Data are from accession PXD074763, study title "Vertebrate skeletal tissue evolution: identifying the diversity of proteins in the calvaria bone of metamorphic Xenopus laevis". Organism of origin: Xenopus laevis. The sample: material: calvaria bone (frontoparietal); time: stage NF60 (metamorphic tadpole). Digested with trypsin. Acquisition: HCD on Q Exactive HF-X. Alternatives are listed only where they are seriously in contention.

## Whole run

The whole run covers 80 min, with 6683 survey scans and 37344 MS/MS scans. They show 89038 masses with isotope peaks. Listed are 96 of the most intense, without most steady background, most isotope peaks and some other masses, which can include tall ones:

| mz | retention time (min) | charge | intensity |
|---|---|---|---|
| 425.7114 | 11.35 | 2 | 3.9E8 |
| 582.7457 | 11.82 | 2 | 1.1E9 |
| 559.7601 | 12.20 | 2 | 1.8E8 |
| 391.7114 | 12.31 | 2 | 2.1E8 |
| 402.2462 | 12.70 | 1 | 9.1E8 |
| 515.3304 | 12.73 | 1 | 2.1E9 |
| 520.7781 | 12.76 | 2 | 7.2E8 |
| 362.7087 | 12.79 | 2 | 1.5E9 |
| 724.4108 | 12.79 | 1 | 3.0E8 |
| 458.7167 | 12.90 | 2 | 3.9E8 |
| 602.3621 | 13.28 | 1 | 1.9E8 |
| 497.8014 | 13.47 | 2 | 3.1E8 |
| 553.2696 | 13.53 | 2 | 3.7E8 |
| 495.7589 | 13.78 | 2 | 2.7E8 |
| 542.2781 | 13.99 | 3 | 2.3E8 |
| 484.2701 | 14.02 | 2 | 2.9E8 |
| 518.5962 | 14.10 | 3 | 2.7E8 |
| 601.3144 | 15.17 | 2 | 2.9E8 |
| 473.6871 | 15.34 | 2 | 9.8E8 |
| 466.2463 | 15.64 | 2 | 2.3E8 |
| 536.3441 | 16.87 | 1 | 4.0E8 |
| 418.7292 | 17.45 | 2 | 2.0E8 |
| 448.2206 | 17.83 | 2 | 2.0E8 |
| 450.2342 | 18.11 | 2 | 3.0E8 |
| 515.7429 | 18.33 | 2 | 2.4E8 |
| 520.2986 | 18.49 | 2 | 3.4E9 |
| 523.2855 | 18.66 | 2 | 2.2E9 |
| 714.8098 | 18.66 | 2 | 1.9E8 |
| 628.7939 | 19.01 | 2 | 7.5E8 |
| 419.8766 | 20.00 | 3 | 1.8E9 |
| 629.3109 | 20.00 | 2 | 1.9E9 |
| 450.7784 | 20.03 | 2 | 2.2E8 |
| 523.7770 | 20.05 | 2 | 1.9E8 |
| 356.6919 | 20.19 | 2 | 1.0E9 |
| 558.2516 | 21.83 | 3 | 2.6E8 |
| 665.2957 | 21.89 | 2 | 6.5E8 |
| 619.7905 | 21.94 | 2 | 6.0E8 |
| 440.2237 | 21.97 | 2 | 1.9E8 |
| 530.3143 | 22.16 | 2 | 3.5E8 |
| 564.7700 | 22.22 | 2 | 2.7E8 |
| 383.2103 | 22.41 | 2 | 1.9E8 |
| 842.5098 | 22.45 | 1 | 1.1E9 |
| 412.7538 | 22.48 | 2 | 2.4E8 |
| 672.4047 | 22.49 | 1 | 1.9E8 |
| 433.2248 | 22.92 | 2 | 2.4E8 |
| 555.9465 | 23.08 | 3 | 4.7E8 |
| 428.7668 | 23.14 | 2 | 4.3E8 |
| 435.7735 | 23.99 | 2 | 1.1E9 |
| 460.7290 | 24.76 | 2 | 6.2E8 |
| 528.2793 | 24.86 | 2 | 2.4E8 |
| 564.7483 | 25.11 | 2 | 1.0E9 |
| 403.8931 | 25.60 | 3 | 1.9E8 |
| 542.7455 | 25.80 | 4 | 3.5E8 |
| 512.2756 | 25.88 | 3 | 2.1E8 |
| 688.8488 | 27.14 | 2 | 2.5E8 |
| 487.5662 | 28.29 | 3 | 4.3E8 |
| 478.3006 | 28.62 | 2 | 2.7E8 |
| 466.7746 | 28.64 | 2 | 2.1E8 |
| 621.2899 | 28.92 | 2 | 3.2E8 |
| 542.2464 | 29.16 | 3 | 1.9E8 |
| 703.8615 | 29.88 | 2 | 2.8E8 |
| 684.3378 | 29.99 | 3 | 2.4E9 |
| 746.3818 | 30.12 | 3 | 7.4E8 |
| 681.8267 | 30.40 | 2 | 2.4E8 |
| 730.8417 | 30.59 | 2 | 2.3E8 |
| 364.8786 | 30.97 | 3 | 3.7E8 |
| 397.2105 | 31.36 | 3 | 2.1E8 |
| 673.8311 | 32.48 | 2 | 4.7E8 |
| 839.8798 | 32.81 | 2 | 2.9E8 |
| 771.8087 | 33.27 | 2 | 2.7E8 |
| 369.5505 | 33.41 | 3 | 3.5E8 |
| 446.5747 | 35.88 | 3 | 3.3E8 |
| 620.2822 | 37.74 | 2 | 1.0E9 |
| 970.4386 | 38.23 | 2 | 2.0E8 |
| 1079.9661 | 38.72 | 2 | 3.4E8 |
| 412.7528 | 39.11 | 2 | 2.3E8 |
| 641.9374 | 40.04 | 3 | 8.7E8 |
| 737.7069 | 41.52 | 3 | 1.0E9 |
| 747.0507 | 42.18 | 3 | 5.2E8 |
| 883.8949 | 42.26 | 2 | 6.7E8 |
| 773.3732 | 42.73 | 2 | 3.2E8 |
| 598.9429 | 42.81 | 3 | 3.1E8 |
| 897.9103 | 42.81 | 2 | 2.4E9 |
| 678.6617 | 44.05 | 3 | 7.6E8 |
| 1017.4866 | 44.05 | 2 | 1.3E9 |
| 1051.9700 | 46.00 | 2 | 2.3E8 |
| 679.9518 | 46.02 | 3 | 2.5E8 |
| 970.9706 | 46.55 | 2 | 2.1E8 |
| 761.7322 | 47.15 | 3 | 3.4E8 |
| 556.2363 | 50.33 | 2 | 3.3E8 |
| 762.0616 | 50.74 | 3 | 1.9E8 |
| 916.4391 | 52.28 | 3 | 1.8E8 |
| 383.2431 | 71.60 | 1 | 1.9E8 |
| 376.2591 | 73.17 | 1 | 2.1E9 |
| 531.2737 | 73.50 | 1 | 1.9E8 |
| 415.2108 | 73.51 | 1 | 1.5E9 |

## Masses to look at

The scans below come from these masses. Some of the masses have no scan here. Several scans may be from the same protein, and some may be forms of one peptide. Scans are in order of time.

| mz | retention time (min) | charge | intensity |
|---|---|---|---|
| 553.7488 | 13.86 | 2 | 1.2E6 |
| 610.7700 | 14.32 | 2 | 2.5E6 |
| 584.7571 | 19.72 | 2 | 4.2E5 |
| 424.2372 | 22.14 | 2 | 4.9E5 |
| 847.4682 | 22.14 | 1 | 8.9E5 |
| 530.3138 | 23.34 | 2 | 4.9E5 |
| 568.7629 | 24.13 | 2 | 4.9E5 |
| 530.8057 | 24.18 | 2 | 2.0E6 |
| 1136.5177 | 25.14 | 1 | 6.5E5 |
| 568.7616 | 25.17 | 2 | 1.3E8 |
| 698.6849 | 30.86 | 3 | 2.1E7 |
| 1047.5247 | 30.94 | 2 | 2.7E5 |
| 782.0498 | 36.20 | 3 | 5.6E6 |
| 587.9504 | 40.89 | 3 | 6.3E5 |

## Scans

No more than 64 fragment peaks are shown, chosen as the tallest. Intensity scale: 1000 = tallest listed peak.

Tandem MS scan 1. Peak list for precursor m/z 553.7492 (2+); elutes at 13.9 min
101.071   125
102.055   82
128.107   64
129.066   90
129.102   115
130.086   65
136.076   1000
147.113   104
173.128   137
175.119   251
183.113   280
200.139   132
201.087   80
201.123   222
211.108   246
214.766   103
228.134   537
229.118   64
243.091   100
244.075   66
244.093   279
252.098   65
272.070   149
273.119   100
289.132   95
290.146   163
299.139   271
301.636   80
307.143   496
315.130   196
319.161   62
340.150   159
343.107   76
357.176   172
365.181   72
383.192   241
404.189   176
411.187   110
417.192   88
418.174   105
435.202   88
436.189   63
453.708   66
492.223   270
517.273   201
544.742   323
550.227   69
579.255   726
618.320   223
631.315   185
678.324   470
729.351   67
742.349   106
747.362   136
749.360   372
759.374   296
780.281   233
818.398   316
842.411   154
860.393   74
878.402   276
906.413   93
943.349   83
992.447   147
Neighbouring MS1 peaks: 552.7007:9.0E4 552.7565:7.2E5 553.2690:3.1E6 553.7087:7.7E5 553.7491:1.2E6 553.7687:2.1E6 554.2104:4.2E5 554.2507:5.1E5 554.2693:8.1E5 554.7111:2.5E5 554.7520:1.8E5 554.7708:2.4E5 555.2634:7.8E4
Top hit: QC[Carbamidomethyl]AETLNDR [high]
Peaks accounted for: 101.071: a1 | 102.055: imm. E | 175.119: y1 | 272.070: b2-NH3 | 273.119: y2-NH3 | 290.146: y2 | 343.107: b3-NH3 | 365.181: y6-H2O 2+ | 404.189: y3 | 517.273: y4 | 544.742: parent-H2O 2+ | 618.320: y5 | 729.351: y6-H2O | 747.362: y6 | 818.398: y7

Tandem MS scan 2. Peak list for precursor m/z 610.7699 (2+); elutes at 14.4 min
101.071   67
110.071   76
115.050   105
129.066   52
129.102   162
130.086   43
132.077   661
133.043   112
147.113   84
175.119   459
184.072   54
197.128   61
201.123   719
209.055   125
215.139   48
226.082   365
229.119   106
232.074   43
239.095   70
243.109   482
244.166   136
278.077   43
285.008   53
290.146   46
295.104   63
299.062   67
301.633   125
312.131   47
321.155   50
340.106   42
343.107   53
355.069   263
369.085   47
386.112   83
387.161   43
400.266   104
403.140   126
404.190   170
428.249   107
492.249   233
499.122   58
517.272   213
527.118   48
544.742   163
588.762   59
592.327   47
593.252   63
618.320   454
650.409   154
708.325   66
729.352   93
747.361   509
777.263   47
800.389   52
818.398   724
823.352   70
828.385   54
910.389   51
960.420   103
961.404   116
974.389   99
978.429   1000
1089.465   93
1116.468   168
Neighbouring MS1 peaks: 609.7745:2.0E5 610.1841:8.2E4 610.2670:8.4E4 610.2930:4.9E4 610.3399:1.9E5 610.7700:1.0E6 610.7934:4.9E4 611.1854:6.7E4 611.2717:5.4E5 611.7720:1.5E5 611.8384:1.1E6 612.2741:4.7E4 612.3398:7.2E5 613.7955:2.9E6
Compared with scan 1, this peptide measures about 114.04 Da heavier. Shared peaks include scan 1's y1, y2, y3, y4, y5, y6 and y7.
Top hit: NQC[Carbamidomethyl]AETLNDR [high]
Peaks accounted for: 101.071: imm. Q | 133.043: imm. C(cam) | 175.119: y1 | 197.128: int. TL-H2O | 215.139: int. TL | 226.082: b2-NH3 | 232.074: int. C[Carbamidomethyl]A | 243.109: b2 | 290.146: y2 | 386.112: b3-NH3 | 387.161: y3-NH3 | 403.140: b3 | 404.190: y3 | 517.272: y4 | 544.742: y9-H2O 2+ | 618.320: y5 | 729.352: y6-H2O | 747.361: y6 | 800.389: y7-H2O | 818.398: y7 | 960.420: y8-H2O | 961.404: y8-NH3 | 978.429: y8 | 1089.465: y9-NH3

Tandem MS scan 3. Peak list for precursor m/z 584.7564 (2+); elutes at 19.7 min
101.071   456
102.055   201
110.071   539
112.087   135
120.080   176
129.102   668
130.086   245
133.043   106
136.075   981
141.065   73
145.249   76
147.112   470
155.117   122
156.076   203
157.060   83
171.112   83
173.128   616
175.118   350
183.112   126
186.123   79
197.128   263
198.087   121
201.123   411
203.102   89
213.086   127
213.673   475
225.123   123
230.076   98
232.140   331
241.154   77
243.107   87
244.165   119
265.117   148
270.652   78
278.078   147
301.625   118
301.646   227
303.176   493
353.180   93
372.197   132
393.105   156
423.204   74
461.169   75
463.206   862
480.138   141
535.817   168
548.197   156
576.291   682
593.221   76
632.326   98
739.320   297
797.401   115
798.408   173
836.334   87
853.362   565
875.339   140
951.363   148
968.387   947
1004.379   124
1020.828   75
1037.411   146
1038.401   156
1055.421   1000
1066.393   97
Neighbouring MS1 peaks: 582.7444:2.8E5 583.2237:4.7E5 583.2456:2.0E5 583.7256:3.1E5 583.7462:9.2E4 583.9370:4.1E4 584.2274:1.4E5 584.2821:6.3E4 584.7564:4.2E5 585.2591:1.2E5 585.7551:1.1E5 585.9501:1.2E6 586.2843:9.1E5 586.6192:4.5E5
Top hit: LSDNM[Dioxidation]LC[Carbamidomethyl]AGR [fairly high]
Peaks accounted for: 112.087: imm. R-NH3 | 133.043: imm. C(cam) | 173.128: a2 | 175.118: y1 | 183.112: b2-H2O | 201.123: b2 | 230.076: int. DN | 232.140: y2 | 278.078: int. NM[Dioxidation] | 303.176: y3 | 393.105: int. DNM[Dioxidation] | 463.206: y4 | 480.138: int. SDNM[Dioxidation] | 576.291: y5 | 593.221: b5 | 739.320: y6 | 836.334: y7-NH3 | 853.362: y7 | 951.363: y8-NH3 | 968.387: y8 | 1037.411: y9-H2O | 1038.401: y9-NH3 | 1055.421: y9

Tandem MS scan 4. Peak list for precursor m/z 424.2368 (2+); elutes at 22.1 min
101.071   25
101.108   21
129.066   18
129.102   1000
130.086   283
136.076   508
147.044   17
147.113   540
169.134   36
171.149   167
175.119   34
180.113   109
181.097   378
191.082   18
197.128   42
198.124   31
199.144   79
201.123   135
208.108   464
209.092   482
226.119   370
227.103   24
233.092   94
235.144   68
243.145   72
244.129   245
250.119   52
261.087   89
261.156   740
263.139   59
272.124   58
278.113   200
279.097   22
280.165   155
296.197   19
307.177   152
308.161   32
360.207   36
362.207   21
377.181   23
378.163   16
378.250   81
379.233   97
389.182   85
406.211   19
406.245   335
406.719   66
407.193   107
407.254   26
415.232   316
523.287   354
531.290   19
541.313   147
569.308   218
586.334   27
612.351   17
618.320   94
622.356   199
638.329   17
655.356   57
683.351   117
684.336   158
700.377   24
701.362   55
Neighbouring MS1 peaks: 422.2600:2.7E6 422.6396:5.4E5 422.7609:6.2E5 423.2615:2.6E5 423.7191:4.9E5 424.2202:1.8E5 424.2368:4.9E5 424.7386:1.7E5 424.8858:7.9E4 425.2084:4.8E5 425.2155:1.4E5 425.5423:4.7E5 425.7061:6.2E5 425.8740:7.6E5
Top hit: QPVVYNK [high]
Peaks accounted for: 101.071: a1 | 101.108: imm. K | 129.102: y1-H2O | 130.086: y1-NH3 | 136.076: imm. Y | 147.113: y1 | 169.134: int. PV-CO | 171.149: int. VV-CO | 197.128: int. PV | 198.124: a2 | 199.144: int. VV | 208.108: b2-H2O | 209.092: b2-NH3 | 226.119: b2 | 235.144: int. VY-CO | 243.145: y2-H2O | 244.129: y2-NH3 | 250.119: int. YN-CO | 261.156: y2 | 263.139: int. VY | 278.113: int. YN | 296.197: int. PVV | 307.177: b3-H2O | 308.161: b3-NH3 | 360.207: y6 2+ | 362.207: int. VVY | 377.181: int. VYN | 406.211: y3-H2O | 406.245: b4-H2O | 407.193: y3-NH3 | 415.232: parent-H2O 2+ | 523.287: y4 | 569.308: b5-H2O | 622.356: y5 | 683.351: b6-H2O | 684.336: b6-NH3 | 701.362: b6

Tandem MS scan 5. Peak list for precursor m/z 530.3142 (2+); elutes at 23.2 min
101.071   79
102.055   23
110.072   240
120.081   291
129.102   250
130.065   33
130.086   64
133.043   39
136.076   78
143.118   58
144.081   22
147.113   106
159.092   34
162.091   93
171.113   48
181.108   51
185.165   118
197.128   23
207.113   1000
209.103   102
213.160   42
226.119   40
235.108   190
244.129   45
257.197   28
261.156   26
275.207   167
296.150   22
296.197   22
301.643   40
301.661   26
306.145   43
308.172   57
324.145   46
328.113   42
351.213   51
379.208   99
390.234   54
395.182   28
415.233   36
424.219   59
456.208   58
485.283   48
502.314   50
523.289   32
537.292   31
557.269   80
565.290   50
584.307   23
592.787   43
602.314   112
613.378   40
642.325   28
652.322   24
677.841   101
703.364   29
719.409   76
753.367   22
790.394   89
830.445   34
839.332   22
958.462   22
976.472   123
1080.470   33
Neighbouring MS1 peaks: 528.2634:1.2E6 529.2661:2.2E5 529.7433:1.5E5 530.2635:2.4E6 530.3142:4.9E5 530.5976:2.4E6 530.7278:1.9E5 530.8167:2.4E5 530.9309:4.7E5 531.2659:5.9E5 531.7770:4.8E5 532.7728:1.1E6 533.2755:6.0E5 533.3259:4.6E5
Against scan 4, this peptide measures about 212.15 Da heavier. The peaks in common include that scan's y1, y2 and y4.
Top hit: LVQPVVYNK [fairly high]
Peaks accounted for: 101.071: imm. Q | 129.102: y1-H2O | 130.086: y1-NH3 | 136.076: imm. Y | 147.113: y1 | 185.165: a2 | 213.160: b2 | 244.129: y2-NH3 | 261.156: y2 | 424.219: y3 | 523.289: y4 | 719.409: y6 | 830.445: y7-NH3
Likely interfering peptide: SFAVAHWSTPDDKK, 3+, precursor 530.26. Ions: 235.108: b2 | 275.207: y2 | 306.145: b3 | 390.234: y3 | 602.314: y5 | 703.364: y6 | 790.394: y7 | 976.472: y8

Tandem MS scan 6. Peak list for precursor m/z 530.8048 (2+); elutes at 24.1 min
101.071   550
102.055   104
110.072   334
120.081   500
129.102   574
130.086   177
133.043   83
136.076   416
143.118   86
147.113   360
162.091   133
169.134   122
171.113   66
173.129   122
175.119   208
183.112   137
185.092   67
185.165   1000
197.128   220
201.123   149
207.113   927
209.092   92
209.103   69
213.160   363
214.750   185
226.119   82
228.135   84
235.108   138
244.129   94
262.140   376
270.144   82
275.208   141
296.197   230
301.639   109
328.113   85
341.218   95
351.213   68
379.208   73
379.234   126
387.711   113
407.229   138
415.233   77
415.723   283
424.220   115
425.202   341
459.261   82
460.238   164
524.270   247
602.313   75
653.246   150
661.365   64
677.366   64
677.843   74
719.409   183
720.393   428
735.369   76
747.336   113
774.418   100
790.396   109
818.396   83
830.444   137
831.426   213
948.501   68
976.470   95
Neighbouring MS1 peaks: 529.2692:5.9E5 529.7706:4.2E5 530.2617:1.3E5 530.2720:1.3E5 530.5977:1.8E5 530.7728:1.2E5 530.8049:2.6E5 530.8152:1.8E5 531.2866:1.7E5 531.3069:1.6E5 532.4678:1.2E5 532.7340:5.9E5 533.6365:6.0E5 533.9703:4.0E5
Compared with scan 5, this peptide measures about 0.98 Da heavier. The peaks in common include scan 5's b2 and y1. Moved by the same mass: scan 5's y2 to 262.140, y3 to 425.202, y4 to 524.270, y6 to 720.393.
Top hit: LVQPVVYN[Deamidated]K [high]
Peaks accounted for: 101.071: imm. Q | 129.102: y1-H2O | 130.086: y1-NH3 | 136.076: imm. Y | 147.113: y1 | 185.165: a2 | 213.160: b2 | 244.129: y2-H2O | 262.140: y2 | 296.197: int. PVV | 341.218: b3 | 425.202: y3 | 459.261: int. PVVY | 524.270: y4 | 720.393: y6 | 831.426: y7-NH3

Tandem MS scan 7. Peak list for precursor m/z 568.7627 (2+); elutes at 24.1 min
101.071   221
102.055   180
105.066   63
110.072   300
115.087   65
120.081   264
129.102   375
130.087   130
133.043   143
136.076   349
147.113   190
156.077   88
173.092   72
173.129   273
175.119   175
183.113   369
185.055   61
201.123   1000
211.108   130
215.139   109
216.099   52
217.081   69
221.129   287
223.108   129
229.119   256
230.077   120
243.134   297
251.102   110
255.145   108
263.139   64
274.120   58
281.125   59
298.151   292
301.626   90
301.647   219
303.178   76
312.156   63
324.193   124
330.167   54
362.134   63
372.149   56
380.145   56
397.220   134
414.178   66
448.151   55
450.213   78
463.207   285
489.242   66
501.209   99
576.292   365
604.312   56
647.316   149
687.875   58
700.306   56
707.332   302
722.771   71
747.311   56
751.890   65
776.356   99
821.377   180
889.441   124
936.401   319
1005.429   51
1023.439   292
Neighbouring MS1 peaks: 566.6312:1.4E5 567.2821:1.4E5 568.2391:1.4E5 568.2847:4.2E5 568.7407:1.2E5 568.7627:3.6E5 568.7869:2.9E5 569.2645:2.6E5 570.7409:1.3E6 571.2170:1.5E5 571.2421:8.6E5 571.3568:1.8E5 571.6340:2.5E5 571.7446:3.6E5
Relative to scan 3, the neutral mass is about 31.99 Da lighter. Recurring here: that scan's b2, y1, y3, y4 and y5. Shifted by that mass: that scan's y6 to 707.332, y7 to 821.377, y8 to 936.401, y9 to 1023.439.
Top hit: LSDNMLC[Carbamidomethyl]AGR [high]
Peaks accounted for: 133.043: imm. C(cam) | 173.129: a2 | 175.119: y1 | 183.113: b2-H2O | 201.123: b2 | 303.178: y3 | 448.151: int. SDNM | 463.207: y4 | 576.292: y5 | 707.332: y6 | 821.377: y7 | 936.401: y8 | 1005.429: y9-H2O | 1023.439: y9

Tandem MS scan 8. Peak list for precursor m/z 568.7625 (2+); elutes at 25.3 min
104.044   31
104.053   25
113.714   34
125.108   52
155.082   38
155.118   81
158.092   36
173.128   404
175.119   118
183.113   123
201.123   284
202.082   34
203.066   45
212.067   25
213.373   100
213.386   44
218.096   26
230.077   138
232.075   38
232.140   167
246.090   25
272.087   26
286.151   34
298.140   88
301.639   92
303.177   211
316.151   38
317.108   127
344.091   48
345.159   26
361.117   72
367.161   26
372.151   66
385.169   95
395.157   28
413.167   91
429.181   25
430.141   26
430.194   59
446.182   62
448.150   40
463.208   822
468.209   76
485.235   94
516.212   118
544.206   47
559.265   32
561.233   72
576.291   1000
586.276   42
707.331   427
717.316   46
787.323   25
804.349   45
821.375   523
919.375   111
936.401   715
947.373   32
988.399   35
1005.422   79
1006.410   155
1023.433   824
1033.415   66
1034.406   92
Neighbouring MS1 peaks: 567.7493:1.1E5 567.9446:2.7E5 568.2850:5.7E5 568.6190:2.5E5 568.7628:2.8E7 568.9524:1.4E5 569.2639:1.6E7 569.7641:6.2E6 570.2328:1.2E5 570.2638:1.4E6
The same precursor as scan 7. Recurring here: scan 7's y1, y3, y4, y5, y6, y7, y8 and y9.
Top hit: LSDNMLC[Carbamidomethyl]AGR [high]
Peaks accounted for: 104.053: imm. M | 158.092: y1-NH3 | 173.128: a2 | 175.119: y1 | 183.113: b2-H2O | 201.123: b2 | 202.082: int. DN-CO | 203.066: int. SD | 218.096: int. NM-CO | 230.077: int. DN | 232.075: int. C[Carbamidomethyl]A | 232.140: y2 | 246.090: int. NM | 286.151: y3-NH3 | 298.140: b3-H2O | 303.177: y3 | 316.151: b3 | 317.108: int. SDN | 345.159: int. LC[Carbamidomethyl]A | 361.117: int. DNM | 413.167: b4-NH3 | 430.194: b4 | 446.182: y4-NH3 | 448.150: int. SDNM | 463.208: y4 | 544.206: b5-NH3 | 559.265: y5-NH3 | 561.233: b5 | 576.291: y5 | 707.331: y6 | 804.349: y7-NH3 | 821.375: y7 | 919.375: y8-NH3 | 936.401: y8 | 1005.422: y9-H2O | 1006.410: y9-NH3 | 1023.433: y9

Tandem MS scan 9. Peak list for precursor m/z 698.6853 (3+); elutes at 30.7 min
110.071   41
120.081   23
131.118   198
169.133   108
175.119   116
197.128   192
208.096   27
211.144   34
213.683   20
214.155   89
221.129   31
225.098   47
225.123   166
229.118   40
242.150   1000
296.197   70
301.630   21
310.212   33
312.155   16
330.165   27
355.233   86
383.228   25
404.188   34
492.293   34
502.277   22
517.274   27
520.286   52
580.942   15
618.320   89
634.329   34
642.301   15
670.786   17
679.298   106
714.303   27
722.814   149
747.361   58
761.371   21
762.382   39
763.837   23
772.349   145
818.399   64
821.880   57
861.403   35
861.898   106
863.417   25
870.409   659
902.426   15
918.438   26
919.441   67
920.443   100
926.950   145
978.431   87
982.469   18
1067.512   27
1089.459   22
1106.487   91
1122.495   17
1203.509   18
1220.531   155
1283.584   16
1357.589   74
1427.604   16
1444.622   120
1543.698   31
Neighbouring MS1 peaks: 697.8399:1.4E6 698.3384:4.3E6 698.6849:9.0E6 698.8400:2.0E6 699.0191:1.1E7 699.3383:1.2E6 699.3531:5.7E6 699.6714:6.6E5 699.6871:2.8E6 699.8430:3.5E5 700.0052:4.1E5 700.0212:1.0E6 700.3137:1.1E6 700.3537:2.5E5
Relative to scan 2, the neutral mass is about 873.51 Da heavier. Recurring here: scan 2's y1, y3, y4, y5, y6, y7 and y8.
Top hit: IQIPVVSHNQC[Carbamidomethyl]AETLNDR [high]
Peaks accounted for: 110.071: imm. H | 169.133: int. PV-CO | 175.119: y1 | 197.128: int. PV | 211.144: int. IP | 214.155: a2 | 225.098: int. SH | 225.123: b2-NH3 | 242.150: b2 | 296.197: int. PVV | 310.212: int. IPV | 355.233: b3 | 383.228: int. PVVS | 404.188: y3 | 517.274: y4 | 520.286: int. PVVSH | 618.320: y5 | 634.329: int. PVVSHN | 670.786: y11-NH3 2+ | 679.298: y11 2+ | 714.303: y12-NH3 2+ | 722.814: y12 2+ | 747.361: y6 | 763.837: y13-NH3 2+ | 772.349: y13 2+ | 818.399: y7 | 821.880: y14 2+ | 861.403: y15-H2O 2+ | 861.898: y15-NH3 2+ | 870.409: y15 2+ | 918.438: y16-NH3 2+ | 926.950: y16 2+ | 978.431: y8 | 982.469: y17-NH3 2+ | 1089.459: y9-NH3 | 1106.487: y9 | 1203.509: y10-NH3 | 1220.531: y10 | 1357.589: y11 | 1427.604: y12-NH3 | 1444.622: y12 | 1543.698: y13

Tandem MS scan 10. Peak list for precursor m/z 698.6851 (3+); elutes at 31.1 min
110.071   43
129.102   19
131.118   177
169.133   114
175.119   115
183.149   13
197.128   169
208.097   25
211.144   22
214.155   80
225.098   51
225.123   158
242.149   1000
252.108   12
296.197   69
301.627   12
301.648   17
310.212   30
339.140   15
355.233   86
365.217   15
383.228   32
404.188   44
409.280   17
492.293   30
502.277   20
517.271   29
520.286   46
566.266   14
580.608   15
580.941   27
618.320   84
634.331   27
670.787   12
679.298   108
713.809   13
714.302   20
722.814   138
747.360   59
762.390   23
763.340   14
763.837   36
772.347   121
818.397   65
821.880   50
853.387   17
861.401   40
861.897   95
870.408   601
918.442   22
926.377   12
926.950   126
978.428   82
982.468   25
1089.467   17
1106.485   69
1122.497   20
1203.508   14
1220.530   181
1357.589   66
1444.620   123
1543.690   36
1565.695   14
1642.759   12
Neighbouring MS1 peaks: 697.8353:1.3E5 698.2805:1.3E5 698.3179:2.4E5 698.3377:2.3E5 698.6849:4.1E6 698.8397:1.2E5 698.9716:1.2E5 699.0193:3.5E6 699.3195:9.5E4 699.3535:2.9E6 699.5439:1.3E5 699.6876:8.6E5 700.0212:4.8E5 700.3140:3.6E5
The same precursor as scan 9 and at about the same time. Shared peaks include that scan's y11 2+, y12, y12 2+, y13, y13 2+, y14 2+, y15 2+ and y16 2+.
Top hit: IQIPVVSHNQC[Carbamidomethyl]AETLNDR [high]
Peaks accounted for: 110.071: imm. H | 169.133: int. PV-CO | 175.119: y1 | 183.149: int. IP-CO | 197.128: int. PV | 211.144: int. IP | 214.155: a2 | 225.098: int. SH | 225.123: b2-NH3 | 242.149: b2 | 252.108: int. HN | 296.197: int. PVV | 310.212: int. IPV | 339.140: int. SHN | 355.233: b3 | 383.228: int. PVVS | 404.188: y3 | 409.280: int. IPVV | 517.271: y4 | 520.286: int. PVVSH | 580.608: y15 3+ | 580.941: y15 3+ M+1 | 618.320: y5 | 634.331: int. PVVSHN | 670.787: y11-NH3 2+ | 679.298: y11 2+ | 713.809: y12-H2O 2+ | 714.302: y12-NH3 2+ | 722.814: y12 2+ | 747.360: y6 | 763.340: y13-H2O 2+ | 763.837: y13-NH3 2+ | 772.347: y13 2+ | 818.397: y7 | 821.880: y14 2+ | 861.401: y15-H2O 2+ | 861.897: y15-NH3 2+ | 870.408: y15 2+ | 918.442: y16-NH3 2+ | 926.950: y16 2+ | 978.428: y8 | 982.468: y17-NH3 2+ | 1089.467: y9-NH3 | 1106.485: y9 | 1203.508: y10-NH3 | 1220.530: y10 | 1357.589: y11 | 1444.620: y12 | 1543.690: y13 | 1642.759: y14

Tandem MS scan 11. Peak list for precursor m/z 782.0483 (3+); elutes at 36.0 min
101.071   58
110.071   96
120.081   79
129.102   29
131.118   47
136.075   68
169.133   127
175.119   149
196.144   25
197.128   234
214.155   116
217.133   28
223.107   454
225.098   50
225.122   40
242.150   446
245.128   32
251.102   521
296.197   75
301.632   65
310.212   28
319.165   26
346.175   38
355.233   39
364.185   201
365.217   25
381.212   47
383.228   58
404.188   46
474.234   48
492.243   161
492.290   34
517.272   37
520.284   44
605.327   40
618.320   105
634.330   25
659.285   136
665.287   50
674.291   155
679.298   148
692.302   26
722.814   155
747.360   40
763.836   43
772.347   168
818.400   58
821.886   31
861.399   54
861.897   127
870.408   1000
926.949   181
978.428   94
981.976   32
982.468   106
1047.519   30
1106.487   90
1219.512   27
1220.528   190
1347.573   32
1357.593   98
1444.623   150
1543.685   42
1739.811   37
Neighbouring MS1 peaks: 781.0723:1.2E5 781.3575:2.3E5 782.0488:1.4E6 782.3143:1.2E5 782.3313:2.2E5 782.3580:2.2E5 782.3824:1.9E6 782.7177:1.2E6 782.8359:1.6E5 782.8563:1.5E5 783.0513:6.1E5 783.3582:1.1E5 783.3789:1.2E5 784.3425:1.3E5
Against scan 9, this peptide measures about 250.09 Da heavier. Shared peaks include scan 9's y11 2+, y12, y12 2+, y13, y13 2+, y14 2+, y15 2+ and y16 2+. Moved by the same mass: scan 9's b2 to 492.243 (b4 here), b3 to 605.327 (b5 here).
Top hit: SYIQIPVVSHNQC[Carbamidomethyl]AETLNDR [high]
Peaks accounted for: 101.071: imm. Q | 110.071: imm. H | 136.075: imm. Y | 169.133: int. PV-CO | 175.119: y1 | 197.128: int. PV | 214.155: int. IQ-CO | 223.107: a2 | 225.098: int. SH | 242.150: int. IQ | 251.102: b2 | 296.197: int. PVV | 310.212: int. IPV | 346.175: b3-H2O | 355.233: int. IQI | 364.185: b3 | 383.228: int. PVVS | 404.188: y3 | 474.234: b4-H2O | 492.243: b4 | 517.272: y4 | 520.284: int. PVVSH | 605.327: b5 | 618.320: y5 | 634.330: int. PVVSHN | 679.298: y11 2+ | 722.814: y12 2+ | 747.360: y6 | 763.836: y13-NH3 2+ | 772.347: y13 2+ | 818.400: y7 | 821.886: y14 2+ | 861.399: y15-H2O 2+ | 861.897: y15-NH3 2+ | 870.408: y15 2+ | 926.949: y16 2+ | 978.428: y8 | 981.976: y17-H2O 2+ | 982.468: y17-NH3 2+ | 1047.519: y18 2+ | 1106.487: y9 | 1220.528: y10 | 1357.593: y11 | 1444.623: y12 | 1543.685: y13 | 1739.811: y15

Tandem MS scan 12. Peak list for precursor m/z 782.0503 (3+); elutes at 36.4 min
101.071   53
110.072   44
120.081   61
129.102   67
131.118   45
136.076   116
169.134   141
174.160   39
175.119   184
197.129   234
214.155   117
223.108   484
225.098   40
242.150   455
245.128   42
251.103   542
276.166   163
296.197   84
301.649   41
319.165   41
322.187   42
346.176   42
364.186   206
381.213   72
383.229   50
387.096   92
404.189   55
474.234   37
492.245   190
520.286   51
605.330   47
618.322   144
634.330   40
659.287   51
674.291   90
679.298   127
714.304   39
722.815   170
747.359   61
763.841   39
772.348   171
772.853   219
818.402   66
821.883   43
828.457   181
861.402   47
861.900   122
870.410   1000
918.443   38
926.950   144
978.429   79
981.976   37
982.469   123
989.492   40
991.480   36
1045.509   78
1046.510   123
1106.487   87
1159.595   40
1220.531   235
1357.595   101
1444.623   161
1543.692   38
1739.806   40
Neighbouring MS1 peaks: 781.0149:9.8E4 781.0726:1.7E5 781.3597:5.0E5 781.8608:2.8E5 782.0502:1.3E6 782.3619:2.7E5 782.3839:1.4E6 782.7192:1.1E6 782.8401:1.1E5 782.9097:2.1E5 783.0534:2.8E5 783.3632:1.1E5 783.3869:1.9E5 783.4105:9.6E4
The same precursor as scan 11 and at about the same time. The peaks in common include that scan's y12, y12 2+, y13, y13 2+, y14 2+, y15, y15 2+ and y16 2+.
Top hit: SYIQIPVVSHNQC[Carbamidomethyl]AETLNDR [high]
Peaks accounted for: 101.071: imm. Q | 110.072: imm. H | 136.076: imm. Y | 169.134: int. PV-CO | 175.119: y1 | 197.129: int. PV | 214.155: int. IQ-CO | 223.108: a2 | 225.098: int. SH | 242.150: int. IQ | 251.103: b2 | 296.197: int. PVV | 346.176: b3-H2O | 364.186: b3 | 383.229: int. PVVS | 404.189: y3 | 474.234: b4-H2O | 492.245: b4 | 520.286: int. PVVSH | 605.330: b5 | 618.322: y5 | 634.330: int. PVVSHN | 679.298: y11 2+ | 714.304: y12-NH3 2+ | 722.815: y12 2+ | 747.359: y6 | 763.841: y13-NH3 2+ | 772.348: y13 2+ | 772.853: y13 2+ M+1 | 818.402: y7 | 821.883: y14 2+ | 861.402: y15-H2O 2+ | 861.900: y15-NH3 2+ | 870.410: y15 2+ | 918.443: y16-NH3 2+ | 926.950: y16 2+ | 978.429: y8 | 981.976: y17-H2O 2+ | 982.469: y17-NH3 2+ | 1106.487: y9 | 1220.531: y10 | 1357.595: y11 | 1444.623: y12 | 1543.692: y13 | 1739.806: y15

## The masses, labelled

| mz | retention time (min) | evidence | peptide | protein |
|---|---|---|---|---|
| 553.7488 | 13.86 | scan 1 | QC[Carbamidomethyl]AETLNDR | Vitamin K-dependent protein C (A0A974HI22) |
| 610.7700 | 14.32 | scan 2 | NQC[Carbamidomethyl]AETLNDR | Vitamin K-dependent protein C (A0A974HI22) |
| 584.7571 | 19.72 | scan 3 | LSDNM[Dioxidation]LC[Carbamidomethyl]AGR | Vitamin K-dependent protein C (A0A974HI22) |
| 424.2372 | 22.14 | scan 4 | QPVVYNK | Vitamin K-dependent protein C (A0A974HI22) |
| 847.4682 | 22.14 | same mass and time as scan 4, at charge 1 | QPVVYNK | Vitamin K-dependent protein C (A0A974HI22) |
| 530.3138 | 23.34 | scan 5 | LVQPVVYNK | Vitamin K-dependent protein C (A0A974HI22) |
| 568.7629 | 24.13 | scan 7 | LSDNMLC[Carbamidomethyl]AGR | Vitamin K-dependent protein C (A0A974HI22) |
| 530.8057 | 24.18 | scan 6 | LVQPVVYN[Deamidated]K | Vitamin K-dependent protein C (A0A974HI22) |
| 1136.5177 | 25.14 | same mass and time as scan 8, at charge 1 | LSDNMLC[Carbamidomethyl]AGR | Vitamin K-dependent protein C (A0A974HI22) |
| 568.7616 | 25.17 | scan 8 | LSDNMLC[Carbamidomethyl]AGR | Vitamin K-dependent protein C (A0A974HI22) |
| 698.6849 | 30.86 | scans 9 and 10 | IQIPVVSHNQC[Carbamidomethyl]AETLNDR | Vitamin K-dependent protein C (A0A974HI22) |
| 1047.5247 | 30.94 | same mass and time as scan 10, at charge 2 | IQIPVVSHNQC[Carbamidomethyl]AETLNDR | Vitamin K-dependent protein C (A0A974HI22) |
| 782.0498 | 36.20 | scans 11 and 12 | SYIQIPVVSHNQC[Carbamidomethyl]AETLNDR | Vitamin K-dependent protein C (A0A974HI22) |
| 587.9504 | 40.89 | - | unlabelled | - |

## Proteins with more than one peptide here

- Scans 1, 2, 3, 4, 5, 6, 7, 8, 9, 10, 11 and 12: 7 peptides of Vitamin K-dependent protein C (XELAEV_18029874mg, A0A974HI22). These scans cover residues 288-296 and 340-369 of its 455 residues.